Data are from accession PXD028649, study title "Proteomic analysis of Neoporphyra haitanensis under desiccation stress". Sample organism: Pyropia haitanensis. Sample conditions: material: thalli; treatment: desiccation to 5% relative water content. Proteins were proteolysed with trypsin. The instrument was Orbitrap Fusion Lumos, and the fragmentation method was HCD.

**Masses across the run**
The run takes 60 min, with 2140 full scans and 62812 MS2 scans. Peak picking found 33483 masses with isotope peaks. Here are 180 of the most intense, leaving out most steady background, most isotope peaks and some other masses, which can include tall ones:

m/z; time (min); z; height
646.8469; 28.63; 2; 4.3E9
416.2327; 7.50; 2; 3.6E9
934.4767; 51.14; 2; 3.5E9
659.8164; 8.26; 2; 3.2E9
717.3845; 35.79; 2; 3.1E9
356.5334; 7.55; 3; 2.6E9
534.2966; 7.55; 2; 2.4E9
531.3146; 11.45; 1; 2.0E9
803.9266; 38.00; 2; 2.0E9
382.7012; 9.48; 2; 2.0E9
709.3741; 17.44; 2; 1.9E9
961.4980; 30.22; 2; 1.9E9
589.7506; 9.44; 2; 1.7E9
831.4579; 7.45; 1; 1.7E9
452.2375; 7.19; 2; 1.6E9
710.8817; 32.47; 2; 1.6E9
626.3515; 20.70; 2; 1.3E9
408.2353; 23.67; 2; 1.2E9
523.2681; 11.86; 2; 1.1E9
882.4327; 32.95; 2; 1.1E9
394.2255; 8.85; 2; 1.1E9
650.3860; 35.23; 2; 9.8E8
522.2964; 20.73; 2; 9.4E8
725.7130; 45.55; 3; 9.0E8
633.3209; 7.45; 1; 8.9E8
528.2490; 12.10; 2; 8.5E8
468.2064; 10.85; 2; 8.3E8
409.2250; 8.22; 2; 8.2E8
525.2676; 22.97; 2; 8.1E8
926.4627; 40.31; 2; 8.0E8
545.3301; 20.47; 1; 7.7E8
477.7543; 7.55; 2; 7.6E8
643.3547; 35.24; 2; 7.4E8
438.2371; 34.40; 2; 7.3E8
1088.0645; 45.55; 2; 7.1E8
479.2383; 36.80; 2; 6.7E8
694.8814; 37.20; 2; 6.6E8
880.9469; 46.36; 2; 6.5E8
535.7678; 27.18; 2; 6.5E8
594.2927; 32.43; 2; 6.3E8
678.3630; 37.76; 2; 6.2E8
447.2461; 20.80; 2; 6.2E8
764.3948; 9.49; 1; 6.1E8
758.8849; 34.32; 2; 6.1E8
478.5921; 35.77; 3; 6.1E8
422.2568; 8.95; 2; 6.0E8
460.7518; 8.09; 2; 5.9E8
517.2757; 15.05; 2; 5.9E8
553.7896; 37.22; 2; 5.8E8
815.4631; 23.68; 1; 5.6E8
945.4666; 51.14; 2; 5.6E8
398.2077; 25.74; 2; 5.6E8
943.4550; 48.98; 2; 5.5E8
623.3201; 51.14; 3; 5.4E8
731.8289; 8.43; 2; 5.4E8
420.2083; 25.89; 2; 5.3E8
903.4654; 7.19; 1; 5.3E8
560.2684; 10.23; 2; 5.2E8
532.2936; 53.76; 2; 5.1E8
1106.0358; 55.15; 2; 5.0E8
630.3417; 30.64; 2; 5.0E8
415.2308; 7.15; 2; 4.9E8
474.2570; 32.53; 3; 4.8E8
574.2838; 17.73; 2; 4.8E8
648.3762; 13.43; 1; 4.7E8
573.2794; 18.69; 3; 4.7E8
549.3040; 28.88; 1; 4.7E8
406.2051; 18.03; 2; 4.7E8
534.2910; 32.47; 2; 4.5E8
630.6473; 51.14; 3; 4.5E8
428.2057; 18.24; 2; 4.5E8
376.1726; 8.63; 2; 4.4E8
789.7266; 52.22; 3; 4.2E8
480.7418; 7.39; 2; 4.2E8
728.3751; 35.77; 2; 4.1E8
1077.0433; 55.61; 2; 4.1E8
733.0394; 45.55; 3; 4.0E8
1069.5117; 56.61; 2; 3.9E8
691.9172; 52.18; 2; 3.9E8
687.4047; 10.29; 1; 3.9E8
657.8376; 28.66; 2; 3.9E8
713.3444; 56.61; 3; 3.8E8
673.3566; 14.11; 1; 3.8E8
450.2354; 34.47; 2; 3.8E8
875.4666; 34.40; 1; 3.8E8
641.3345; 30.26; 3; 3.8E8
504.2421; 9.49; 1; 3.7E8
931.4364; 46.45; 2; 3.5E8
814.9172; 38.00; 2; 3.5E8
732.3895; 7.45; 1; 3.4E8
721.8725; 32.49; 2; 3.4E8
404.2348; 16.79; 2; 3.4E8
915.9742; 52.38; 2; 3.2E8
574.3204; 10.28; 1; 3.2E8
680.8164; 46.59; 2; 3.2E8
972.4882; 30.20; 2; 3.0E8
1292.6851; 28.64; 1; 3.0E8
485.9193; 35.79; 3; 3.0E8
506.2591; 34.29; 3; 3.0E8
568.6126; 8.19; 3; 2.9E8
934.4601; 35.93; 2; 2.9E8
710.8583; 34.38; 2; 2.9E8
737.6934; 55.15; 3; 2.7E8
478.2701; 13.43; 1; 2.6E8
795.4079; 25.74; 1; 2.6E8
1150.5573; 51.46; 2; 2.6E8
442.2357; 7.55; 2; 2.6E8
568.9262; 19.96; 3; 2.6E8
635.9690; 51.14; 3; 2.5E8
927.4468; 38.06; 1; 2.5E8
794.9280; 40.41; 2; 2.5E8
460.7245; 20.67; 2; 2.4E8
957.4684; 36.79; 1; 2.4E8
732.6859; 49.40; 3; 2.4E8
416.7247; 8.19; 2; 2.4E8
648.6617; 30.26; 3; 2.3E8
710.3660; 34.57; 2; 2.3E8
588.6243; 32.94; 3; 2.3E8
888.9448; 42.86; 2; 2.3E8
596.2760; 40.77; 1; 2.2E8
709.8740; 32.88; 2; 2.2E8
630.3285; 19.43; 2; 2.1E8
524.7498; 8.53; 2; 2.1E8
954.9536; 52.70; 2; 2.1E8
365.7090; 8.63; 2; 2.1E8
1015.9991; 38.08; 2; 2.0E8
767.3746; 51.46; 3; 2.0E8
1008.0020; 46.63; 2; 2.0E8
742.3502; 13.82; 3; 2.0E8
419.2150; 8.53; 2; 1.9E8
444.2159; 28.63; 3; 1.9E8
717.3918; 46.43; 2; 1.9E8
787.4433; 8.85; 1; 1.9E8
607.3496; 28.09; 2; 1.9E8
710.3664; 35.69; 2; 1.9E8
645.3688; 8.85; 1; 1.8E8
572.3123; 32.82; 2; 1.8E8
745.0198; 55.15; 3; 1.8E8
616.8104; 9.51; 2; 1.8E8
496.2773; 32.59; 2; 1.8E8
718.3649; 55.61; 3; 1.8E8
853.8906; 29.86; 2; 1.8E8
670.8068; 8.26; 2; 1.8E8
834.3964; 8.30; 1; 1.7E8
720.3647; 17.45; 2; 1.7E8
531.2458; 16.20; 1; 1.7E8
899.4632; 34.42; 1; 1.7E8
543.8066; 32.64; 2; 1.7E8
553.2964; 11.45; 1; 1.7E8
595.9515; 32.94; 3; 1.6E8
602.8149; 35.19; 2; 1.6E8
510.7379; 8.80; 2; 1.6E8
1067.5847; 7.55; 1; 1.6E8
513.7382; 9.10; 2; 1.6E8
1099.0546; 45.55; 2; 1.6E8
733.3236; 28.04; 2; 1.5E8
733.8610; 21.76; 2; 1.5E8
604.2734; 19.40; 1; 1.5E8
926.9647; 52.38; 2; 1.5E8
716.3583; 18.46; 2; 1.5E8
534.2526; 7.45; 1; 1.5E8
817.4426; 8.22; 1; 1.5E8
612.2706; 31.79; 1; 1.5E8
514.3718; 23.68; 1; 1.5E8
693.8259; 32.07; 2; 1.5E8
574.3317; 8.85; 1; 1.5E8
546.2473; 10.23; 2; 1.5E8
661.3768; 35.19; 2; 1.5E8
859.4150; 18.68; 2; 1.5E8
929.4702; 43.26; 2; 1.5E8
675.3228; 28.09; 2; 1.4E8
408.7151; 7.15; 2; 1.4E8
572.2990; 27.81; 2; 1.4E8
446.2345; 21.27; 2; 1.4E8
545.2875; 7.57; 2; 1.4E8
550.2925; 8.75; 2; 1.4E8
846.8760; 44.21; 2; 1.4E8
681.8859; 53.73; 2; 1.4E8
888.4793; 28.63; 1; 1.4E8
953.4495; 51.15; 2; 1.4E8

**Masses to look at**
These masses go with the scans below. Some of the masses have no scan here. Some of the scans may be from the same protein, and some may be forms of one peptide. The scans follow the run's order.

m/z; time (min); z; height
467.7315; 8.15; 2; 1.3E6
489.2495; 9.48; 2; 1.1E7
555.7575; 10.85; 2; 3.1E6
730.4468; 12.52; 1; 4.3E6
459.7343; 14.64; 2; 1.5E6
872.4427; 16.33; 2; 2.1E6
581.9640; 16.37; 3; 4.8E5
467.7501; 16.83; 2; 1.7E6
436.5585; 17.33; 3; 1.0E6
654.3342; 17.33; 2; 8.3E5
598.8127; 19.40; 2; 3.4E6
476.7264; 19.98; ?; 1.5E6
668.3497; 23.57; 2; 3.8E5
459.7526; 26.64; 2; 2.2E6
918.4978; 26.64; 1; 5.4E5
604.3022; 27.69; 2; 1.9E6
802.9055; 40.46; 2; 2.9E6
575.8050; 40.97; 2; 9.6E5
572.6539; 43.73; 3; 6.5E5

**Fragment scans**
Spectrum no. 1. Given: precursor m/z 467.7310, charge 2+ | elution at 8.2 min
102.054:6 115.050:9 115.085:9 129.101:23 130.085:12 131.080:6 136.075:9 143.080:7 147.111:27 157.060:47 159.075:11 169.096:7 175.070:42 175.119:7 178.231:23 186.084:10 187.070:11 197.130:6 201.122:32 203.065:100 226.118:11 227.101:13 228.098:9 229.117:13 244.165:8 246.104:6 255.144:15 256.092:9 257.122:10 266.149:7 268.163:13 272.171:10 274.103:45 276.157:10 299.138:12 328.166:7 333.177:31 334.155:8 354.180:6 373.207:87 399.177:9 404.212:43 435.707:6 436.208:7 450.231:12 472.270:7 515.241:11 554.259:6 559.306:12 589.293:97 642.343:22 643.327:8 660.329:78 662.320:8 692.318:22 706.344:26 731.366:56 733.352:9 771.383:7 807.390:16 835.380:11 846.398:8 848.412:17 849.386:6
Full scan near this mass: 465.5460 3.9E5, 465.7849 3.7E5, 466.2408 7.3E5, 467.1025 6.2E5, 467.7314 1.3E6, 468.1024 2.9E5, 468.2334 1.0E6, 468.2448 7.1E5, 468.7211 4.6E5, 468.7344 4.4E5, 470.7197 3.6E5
Proposed peptide: VEM[+15.9949]SVPEK, firm
From: Uncharacterized protein (I4F81_002980, A0ACC3BSI7, Pyropia yezoensis)
Ion assignments: 102.054 is imm. E, 129.101 is y1-H2O, 130.085 is y1-NH3, 147.111 is y1, 201.122 is a2, 229.117 is b2, 276.157 is y2, 373.207 is y3, 472.270 is y4, 559.306 is y5, 642.343 is y6-CH4SO, 706.344 is y6, 771.383 is y7-CH4SO, 835.380 is y7

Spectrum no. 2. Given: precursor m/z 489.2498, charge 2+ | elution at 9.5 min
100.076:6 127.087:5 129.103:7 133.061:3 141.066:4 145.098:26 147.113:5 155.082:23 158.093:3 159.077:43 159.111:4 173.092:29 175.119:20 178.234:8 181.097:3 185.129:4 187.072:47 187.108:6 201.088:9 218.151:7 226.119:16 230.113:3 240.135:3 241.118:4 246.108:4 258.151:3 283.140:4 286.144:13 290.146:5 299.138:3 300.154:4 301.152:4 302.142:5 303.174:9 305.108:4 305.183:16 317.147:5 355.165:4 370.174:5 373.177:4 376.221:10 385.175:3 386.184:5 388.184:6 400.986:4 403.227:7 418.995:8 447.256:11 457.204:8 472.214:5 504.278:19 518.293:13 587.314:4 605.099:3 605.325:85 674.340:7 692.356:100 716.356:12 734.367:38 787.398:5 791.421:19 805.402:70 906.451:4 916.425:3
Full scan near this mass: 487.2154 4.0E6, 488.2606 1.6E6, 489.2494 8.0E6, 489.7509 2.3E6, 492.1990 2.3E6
Proposed peptide: ATAETTLDR, firm
From: Uncharacterized protein (I4F81_005325, A0ACC3BYV8, Pyropia yezoensis)
Ion assignments: 145.098 is a2, 155.082 is b2-H2O, 158.093 is y1-NH3, 173.092 is b2, 175.119 is y1, 201.088 is internal AE, 226.119 is b3-H2O, 290.146 is y2, 355.165 is b4-H2O, 373.177 is b4, 403.227 is y3, 504.278 is y4, 587.314 is y5-H2O, 605.325 is y5, 716.356 is y6-H2O, 734.367 is y6, 787.398 is y7-H2O, 805.402 is y7, 906.451 is y8

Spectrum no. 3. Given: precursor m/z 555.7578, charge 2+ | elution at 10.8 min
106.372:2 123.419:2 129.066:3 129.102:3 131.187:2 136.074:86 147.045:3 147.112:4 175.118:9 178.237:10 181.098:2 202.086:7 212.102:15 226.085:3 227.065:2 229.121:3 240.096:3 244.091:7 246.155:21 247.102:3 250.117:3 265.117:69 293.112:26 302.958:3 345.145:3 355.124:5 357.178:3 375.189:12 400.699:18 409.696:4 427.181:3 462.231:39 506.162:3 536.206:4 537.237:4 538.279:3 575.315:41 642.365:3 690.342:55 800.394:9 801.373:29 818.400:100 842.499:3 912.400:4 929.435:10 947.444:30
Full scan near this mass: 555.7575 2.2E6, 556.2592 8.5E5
Proposed peptide: YEQDLSEAR, firm
From: ATP synthase subunit b', chloroplastic (atpG, M9PQX2, Pyropia haitanensis)
Ion assignments: 136.074 is imm. Y, 175.118 is y1, 244.091 is internal QD, 246.155 is y2, 265.117 is a2, 293.112 is b2, 357.178 is internal QDL, 400.699 is y7-H2O(2+), 462.231 is y4, 536.206 is b4, 575.315 is y5, 690.342 is y6, 800.394 is y7-H2O, 801.373 is y7-NH3, 818.400 is y7, 929.435 is y8-H2O, 947.444 is y8

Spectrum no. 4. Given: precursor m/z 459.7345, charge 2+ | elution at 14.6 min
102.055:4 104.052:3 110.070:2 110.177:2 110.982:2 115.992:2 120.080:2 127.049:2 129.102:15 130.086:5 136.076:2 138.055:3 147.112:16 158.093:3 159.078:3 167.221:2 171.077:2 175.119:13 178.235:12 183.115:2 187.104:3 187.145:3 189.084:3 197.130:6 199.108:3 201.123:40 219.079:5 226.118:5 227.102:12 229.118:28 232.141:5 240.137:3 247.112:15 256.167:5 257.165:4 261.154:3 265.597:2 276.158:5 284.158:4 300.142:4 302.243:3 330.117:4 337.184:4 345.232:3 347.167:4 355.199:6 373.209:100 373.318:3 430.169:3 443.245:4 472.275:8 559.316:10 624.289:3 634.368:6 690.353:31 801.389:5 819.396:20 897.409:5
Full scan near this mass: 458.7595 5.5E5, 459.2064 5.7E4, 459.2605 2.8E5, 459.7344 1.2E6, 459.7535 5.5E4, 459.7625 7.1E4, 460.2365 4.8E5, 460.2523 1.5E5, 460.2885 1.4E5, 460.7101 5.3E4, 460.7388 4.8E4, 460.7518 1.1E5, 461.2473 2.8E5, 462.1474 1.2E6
Against scan 1, the neutral mass is about 15.99 Da lighter. The peaks in common include scan 1's b2, y1, y2, y3, y4 and y5. Moved by the same mass: scan 1's y6 to 690.353, y7 to 819.396.
Proposed peptide: VEMSVPEK, firm
From: Uncharacterized protein (I4F81_002980, A0ACC3BSI7, Pyropia yezoensis)
Ion assignments: 102.055 is imm. E, 104.052 is imm. M, 129.102 is y1-H2O, 130.086 is y1-NH3, 147.112 is y1, 197.130 is internal VP, 199.108 is internal PE-CO, 201.123 is a2, 219.079 is internal MS, 227.102 is internal PE, 229.118 is b2, 276.158 is y2, 355.199 is y3-H2O, 373.209 is y3, 472.275 is y4, 559.316 is y5, 690.353 is y6, 801.389 is y7-H2O, 819.396 is y7

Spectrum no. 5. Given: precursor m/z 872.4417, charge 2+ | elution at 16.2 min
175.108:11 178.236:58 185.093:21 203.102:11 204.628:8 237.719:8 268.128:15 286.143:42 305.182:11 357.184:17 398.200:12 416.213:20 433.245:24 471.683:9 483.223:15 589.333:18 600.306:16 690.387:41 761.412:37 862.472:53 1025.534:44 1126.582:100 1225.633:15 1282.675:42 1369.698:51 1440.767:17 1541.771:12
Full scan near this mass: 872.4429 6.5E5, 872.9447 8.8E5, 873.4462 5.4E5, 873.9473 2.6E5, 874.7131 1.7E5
Proposed peptide: TTTASGVTYTATGVQSAK, firm
From: Uncharacterized protein (I4F81_005325, A0ACC3BYV8, Pyropia yezoensis)
Ion assignments: 175.108 is a2, 185.093 is b2-H2O, 203.102 is b2, 286.143 is b3-H2O, 305.182 is y3, 357.184 is b4-H2O, 416.213 is y4-NH3, 433.245 is y4, 589.333 is y6, 600.306 is b7-H2O, 690.387 is y7, 761.412 is y8, 862.472 is y9, 1025.534 is y10, 1126.582 is y11, 1225.633 is y12, 1282.675 is y13, 1369.698 is y14, 1440.767 is y15, 1541.771 is y16

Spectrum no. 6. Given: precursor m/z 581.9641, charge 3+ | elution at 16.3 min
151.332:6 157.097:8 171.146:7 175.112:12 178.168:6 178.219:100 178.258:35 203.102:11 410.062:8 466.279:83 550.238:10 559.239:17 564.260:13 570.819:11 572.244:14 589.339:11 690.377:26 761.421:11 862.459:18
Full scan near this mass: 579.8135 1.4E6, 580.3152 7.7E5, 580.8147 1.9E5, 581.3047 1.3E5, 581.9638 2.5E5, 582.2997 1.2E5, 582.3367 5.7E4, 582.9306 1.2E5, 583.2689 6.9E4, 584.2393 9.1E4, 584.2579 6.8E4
The same neutral mass as scan 5, at another charge and at about the same time. Shared peaks include that scan's b2, y6, y7, y8 and y9.
Proposed peptide: TTTASGVTYTATGVQSAK, good
From: Uncharacterized protein (I4F81_005325, A0ACC3BYV8, Pyropia yezoensis)
Ion assignments: 203.102 is b2, 589.339 is y6, 690.377 is y7, 761.421 is y8, 862.459 is y9

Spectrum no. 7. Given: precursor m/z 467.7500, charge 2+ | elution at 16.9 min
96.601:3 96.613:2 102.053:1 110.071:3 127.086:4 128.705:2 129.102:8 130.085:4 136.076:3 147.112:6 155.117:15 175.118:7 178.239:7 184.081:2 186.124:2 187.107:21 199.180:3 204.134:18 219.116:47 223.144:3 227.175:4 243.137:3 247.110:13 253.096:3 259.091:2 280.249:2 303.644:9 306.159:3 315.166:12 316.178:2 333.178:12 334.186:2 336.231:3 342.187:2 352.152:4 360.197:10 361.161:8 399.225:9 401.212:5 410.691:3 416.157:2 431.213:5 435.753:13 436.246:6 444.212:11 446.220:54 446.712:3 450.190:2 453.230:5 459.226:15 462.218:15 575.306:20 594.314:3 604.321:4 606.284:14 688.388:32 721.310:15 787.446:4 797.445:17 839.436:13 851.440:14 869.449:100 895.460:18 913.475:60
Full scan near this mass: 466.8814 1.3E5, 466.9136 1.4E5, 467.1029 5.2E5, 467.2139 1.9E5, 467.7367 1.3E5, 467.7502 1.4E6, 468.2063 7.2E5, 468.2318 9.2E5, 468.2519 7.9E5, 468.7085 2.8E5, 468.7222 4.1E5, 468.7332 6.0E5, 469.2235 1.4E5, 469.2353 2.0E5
Proposed peptide: M[+15.9949]VLLEEGK, firm
From: Uncharacterized protein (I4F81_002980, A0ACC3BSI7, Pyropia yezoensis)
Ion assignments: 102.053 is imm. E, 129.102 is y1-H2O, 130.085 is y1-NH3, 147.112 is y1, 186.124 is y2-H2O, 187.107 is y2-NH3, 204.134 is y2, 219.116 is a2, 247.110 is b2, 315.166 is y3-H2O, 333.178 is y3, 342.187 is b3-H2O, 360.197 is b3, 435.753 is precursor-CH4SO(2+), 444.212 is y4-H2O, 462.218 is y4, 575.306 is y5, 688.388 is y6, 787.446 is y7

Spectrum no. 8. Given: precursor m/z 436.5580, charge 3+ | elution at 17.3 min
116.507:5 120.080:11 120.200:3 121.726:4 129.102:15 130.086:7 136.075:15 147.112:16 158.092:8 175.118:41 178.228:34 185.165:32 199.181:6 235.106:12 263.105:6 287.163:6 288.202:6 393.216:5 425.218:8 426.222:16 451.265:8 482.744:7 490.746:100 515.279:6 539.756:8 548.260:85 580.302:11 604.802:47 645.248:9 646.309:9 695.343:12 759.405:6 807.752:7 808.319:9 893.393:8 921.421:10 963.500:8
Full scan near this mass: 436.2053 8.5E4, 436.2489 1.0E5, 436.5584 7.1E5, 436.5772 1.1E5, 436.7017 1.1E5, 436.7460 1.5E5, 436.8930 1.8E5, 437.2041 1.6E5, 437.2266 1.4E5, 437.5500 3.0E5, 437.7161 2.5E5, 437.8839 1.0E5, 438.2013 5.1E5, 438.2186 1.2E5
Proposed peptide: VLDERDEYIR, firm
From: ATP synthase subunit b', chloroplastic (atpG, M9PQX2, Pyropia haitanensis)
Ion assignments: 136.075 is imm. Y, 158.092 is y1-NH3, 175.118 is y1, 185.165 is a2, 288.202 is y2, 426.222 is y6(2+), 451.265 is y3, 490.746 is y7(2+), 548.260 is y8(2+), 580.302 is y4, 604.802 is y9(2+), 695.343 is y5

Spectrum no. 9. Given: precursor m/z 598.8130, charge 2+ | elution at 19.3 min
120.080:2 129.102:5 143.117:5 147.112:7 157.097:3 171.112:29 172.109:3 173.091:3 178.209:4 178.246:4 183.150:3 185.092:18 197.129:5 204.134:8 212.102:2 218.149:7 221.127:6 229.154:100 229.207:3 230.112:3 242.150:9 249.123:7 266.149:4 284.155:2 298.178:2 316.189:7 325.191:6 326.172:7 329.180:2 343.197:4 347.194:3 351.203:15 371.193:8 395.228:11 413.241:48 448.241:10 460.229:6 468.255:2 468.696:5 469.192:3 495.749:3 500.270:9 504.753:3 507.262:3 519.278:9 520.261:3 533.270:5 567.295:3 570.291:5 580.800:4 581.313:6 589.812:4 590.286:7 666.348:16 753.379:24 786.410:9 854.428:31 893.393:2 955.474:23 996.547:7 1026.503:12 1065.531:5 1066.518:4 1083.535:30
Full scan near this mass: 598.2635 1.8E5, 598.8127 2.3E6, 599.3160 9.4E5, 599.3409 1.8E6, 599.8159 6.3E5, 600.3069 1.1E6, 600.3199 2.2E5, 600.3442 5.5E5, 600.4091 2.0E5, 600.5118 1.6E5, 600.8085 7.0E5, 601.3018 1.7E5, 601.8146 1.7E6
Proposed peptide: LGATTSFATEAK, firm
From: Uncharacterized protein (I4F81_005325, A0ACC3BYV8, Pyropia yezoensis)
Ion assignments: 120.080 is imm. F, 129.102 is y1-H2O, 143.117 is a2, 147.112 is y1, 171.112 is b2, 173.091 is internal AT, 212.102 is internal GAT-H2O, 218.149 is y2, 230.112 is internal GAT, 242.150 is b3, 325.191 is b4-H2O, 329.180 is y3-H2O, 343.197 is b4, 347.194 is y3, 448.241 is y4, 504.753 is y10-H2O(2+), 519.278 is y5, 533.270 is y11-H2O(2+), 589.812 is precursor-H2O(2+), 666.348 is y6, 753.379 is y7, 854.428 is y8, 955.474 is y9, 1026.503 is y10, 1065.531 is y11-H2O, 1066.518 is y11-NH3, 1083.535 is y11

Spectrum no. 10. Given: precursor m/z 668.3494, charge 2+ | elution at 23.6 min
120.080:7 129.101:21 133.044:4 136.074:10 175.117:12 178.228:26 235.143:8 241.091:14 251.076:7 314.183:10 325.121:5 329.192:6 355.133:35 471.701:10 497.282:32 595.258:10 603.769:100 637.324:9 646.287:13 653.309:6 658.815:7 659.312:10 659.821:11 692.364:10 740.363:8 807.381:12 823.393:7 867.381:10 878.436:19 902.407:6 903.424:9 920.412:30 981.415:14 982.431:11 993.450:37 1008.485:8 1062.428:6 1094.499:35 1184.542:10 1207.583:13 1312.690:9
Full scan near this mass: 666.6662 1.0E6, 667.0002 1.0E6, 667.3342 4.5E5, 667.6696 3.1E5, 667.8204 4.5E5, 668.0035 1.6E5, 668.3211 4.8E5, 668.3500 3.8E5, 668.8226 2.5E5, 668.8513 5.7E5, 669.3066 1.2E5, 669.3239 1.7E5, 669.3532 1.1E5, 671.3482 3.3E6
Proposed peptide: KLLNDDYIADR, firm
From: Uncharacterized protein (I4F81_005325, A0ACC3BYV8, Pyropia yezoensis)
Ion assignments: 136.074 is imm. Y, 175.117 is y1, 637.324 is y5, 867.381 is y7, 981.415 is y8, 1094.499 is y9, 1207.583 is y10

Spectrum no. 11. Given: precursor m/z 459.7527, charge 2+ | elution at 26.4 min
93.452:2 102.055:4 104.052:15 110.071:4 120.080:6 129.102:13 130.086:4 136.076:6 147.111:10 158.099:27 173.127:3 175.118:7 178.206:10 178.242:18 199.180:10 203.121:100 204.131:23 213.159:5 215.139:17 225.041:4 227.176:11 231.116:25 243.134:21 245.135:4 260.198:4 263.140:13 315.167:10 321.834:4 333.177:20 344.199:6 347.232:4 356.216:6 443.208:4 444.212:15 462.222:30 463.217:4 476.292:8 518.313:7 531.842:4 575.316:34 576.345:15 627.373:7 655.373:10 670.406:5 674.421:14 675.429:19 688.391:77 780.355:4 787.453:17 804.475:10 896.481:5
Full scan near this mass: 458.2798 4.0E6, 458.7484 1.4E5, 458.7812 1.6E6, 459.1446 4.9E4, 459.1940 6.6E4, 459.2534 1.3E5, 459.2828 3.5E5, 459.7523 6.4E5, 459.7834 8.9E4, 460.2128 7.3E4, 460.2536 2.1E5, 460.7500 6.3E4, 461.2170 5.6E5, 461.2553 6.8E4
Relative to scan 7, this peptide measures about 15.99 Da lighter. Shared peaks include scan 7's y1, y2, y3, y4, y6 and y7. Shifted by that mass: that scan's b2 to 231.116, b3 to 344.199.
Proposed peptide: MVLLEEGK, firm
From: Uncharacterized protein (I4F81_002980, A0ACC3BSI7, Pyropia yezoensis)
Ion assignments: 102.055 is imm. E, 104.052 is imm. M, 129.102 is y1-H2O, 130.086 is y1-NH3, 147.111 is y1, 199.180 is internal LL-CO, 203.121 is a2, 204.131 is y2, 213.159 is internal VL, 215.139 is internal LE-CO, 227.176 is internal LL, 231.116 is b2, 243.134 is internal LE, 315.167 is y3-H2O, 333.177 is y3, 344.199 is b3, 356.216 is internal LLE, 444.212 is y4-H2O, 462.222 is y4, 688.391 is y6, 787.453 is y7

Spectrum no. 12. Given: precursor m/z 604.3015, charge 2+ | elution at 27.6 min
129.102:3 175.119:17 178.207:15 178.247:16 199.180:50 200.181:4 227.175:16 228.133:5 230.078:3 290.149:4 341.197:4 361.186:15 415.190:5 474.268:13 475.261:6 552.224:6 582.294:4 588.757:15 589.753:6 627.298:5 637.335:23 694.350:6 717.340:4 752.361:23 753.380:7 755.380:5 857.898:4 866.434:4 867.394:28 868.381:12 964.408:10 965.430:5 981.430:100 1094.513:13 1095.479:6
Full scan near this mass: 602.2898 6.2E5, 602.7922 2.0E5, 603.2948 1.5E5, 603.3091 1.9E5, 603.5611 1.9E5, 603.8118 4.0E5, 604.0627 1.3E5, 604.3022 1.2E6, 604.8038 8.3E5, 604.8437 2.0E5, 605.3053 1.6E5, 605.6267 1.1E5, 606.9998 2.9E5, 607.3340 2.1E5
Against scan 10, the neutral mass is about 128.10 Da lighter. Recurring here: scan 10's y1, y5, y7, y8 and y9.
Proposed peptide: LLNDDYIADR, firm
From: Uncharacterized protein (I4F81_005325, A0ACC3BYV8, Pyropia yezoensis)
Ion assignments: 175.119 is y1, 199.180 is a2, 227.175 is b2, 228.133 is internal LN, 230.078 is internal ND, 290.149 is y2, 361.186 is y3, 474.268 is y4, 637.335 is y5, 752.361 is y6, 867.394 is y7, 964.408 is y8-NH3, 981.430 is y8, 1094.513 is y9

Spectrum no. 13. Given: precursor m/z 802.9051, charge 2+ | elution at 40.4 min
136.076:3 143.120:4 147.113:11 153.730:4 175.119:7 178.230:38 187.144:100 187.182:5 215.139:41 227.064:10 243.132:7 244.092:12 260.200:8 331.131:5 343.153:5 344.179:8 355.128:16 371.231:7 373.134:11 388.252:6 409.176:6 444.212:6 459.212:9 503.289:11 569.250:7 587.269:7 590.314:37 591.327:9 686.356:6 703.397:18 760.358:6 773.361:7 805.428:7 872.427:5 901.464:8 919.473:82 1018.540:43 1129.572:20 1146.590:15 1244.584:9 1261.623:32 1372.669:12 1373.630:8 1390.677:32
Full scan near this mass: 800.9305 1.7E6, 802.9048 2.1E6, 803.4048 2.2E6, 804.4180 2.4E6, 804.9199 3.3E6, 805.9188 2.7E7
Proposed peptide: TLEDQVDTLSDQIK, firm
From: ATP synthase subunit b', chloroplastic (atpG, M9PQX2, Pyropia haitanensis)
Ion assignments: 147.113 is y1, 187.144 is a2, 215.139 is b2, 243.132 is internal LE, 244.092 is internal DQ, 260.200 is y2, 344.179 is b3, 371.231 is y3-NH3, 373.134 is internal EDQ, 388.252 is y3, 459.212 is b4, 503.289 is y4, 569.250 is b5-H2O, 587.269 is b5, 590.314 is y5, 703.397 is y6, 901.464 is y8-H2O, 919.473 is y8, 1018.540 is y9, 1129.572 is y10-NH3, 1146.590 is y10, 1244.584 is y11-NH3, 1261.623 is y11, 1372.669 is y12-H2O, 1373.630 is y12-NH3, 1390.677 is y12

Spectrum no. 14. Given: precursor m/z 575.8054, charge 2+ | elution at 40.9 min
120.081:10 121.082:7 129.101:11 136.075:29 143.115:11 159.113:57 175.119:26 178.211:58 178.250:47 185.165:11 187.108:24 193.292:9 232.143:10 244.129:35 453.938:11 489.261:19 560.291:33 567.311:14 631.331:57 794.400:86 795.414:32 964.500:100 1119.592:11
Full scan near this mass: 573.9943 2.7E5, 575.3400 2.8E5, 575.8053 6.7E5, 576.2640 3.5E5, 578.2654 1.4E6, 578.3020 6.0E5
Proposed peptide: SVGLYAAWAGR, firm
From: Uncharacterized protein (I4F81_012086, A0ACC3CIH0, Pyropia yezoensis)
Ion assignments: 136.075 is imm. Y, 159.113 is a2, 175.119 is y1, 187.108 is b2, 232.143 is y2, 244.129 is b3, 489.261 is y4, 560.291 is y5, 631.331 is y6, 794.400 is y7, 964.500 is y9

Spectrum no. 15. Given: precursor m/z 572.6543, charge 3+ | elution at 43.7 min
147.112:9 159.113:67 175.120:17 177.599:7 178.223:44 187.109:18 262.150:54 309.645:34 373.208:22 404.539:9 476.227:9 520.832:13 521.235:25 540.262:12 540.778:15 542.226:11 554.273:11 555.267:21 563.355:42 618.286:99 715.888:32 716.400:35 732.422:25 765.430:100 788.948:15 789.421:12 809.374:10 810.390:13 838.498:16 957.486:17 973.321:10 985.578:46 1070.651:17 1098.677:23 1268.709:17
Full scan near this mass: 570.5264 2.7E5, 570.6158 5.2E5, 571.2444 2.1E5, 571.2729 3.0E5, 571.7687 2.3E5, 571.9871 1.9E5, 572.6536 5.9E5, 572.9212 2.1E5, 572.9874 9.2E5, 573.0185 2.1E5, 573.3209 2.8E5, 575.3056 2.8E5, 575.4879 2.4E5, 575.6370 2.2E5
Proposed peptide: SVVSLRPVFLPGSDSR, firm
From: Uncharacterized protein (I4F81_012281, A0ACC3CIH6, Pyropia yezoensis)
Ion assignments: 159.113 is a2, 175.120 is y1, 187.109 is b2, 262.150 is y2, 309.645 is y6(2+), 373.208 is b4, 521.235 is y5, 618.286 is y6, 715.888 is y13(2+), 765.430 is y14(2+), 838.498 is b8, 985.578 is b9, 1098.677 is b10

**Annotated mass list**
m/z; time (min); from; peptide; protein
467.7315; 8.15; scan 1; VEM[+15.9949]SVPEK; Uncharacterized protein (A0ACC3BSI7)
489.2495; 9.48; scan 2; ATAETTLDR; Uncharacterized protein (A0ACC3BYV8)
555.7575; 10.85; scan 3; YEQDLSEAR; atpG
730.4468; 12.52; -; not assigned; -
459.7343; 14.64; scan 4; VEMSVPEK; Uncharacterized protein (A0ACC3BSI7)
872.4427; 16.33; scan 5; TTTASGVTYTATGVQSAK; Uncharacterized protein (A0ACC3BYV8)
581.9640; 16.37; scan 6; TTTASGVTYTATGVQSAK; Uncharacterized protein (A0ACC3BYV8)
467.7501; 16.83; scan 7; M[+15.9949]VLLEEGK; Uncharacterized protein (A0ACC3BSI7)
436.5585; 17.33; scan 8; VLDERDEYIR; atpG
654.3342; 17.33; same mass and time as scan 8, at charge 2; VLDERDEYIR; atpG
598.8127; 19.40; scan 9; LGATTSFATEAK; Uncharacterized protein (A0ACC3BYV8)
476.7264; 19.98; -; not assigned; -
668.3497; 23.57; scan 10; KLLNDDYIADR; Uncharacterized protein (A0ACC3BYV8)
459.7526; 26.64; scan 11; MVLLEEGK; Uncharacterized protein (A0ACC3BSI7)
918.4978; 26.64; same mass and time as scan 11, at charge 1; MVLLEEGK; Uncharacterized protein (A0ACC3BSI7)
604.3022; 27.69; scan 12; LLNDDYIADR; Uncharacterized protein (A0ACC3BYV8)
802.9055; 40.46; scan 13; TLEDQVDTLSDQIK; atpG
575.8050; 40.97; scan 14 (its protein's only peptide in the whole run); SVGLYAAWAGR; Uncharacterized protein (A0ACC3CIH0) (rests on one peptide)
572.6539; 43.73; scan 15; SVVSLRPVFLPGSDSR; Uncharacterized protein (A0ACC3CIH6)

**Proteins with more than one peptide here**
- Scans 1, 4, 7 and 11: 2 peptides of Uncharacterized protein (I4F81_002980, A0ACC3BSI7, Pyropia yezoensis). These scans cover residues 91-98 and 312-319 of its 328 residues.
- Scans 2, 5, 6, 9, 10 and 12: 5 peptides of Uncharacterized protein (I4F81_005325, A0ACC3BYV8, Pyropia yezoensis). These scans cover residues 14-24, 30-47, 76-84 and 143-154 of its 276 residues.
- Scans 3, 8 and 13: 3 peptides of ATP synthase subunit b', chloroplastic (atpG, M9PQX2, Pyropia haitanensis). These scans cover residues 48-57, 77-85 and 135-148 of its 159 residues.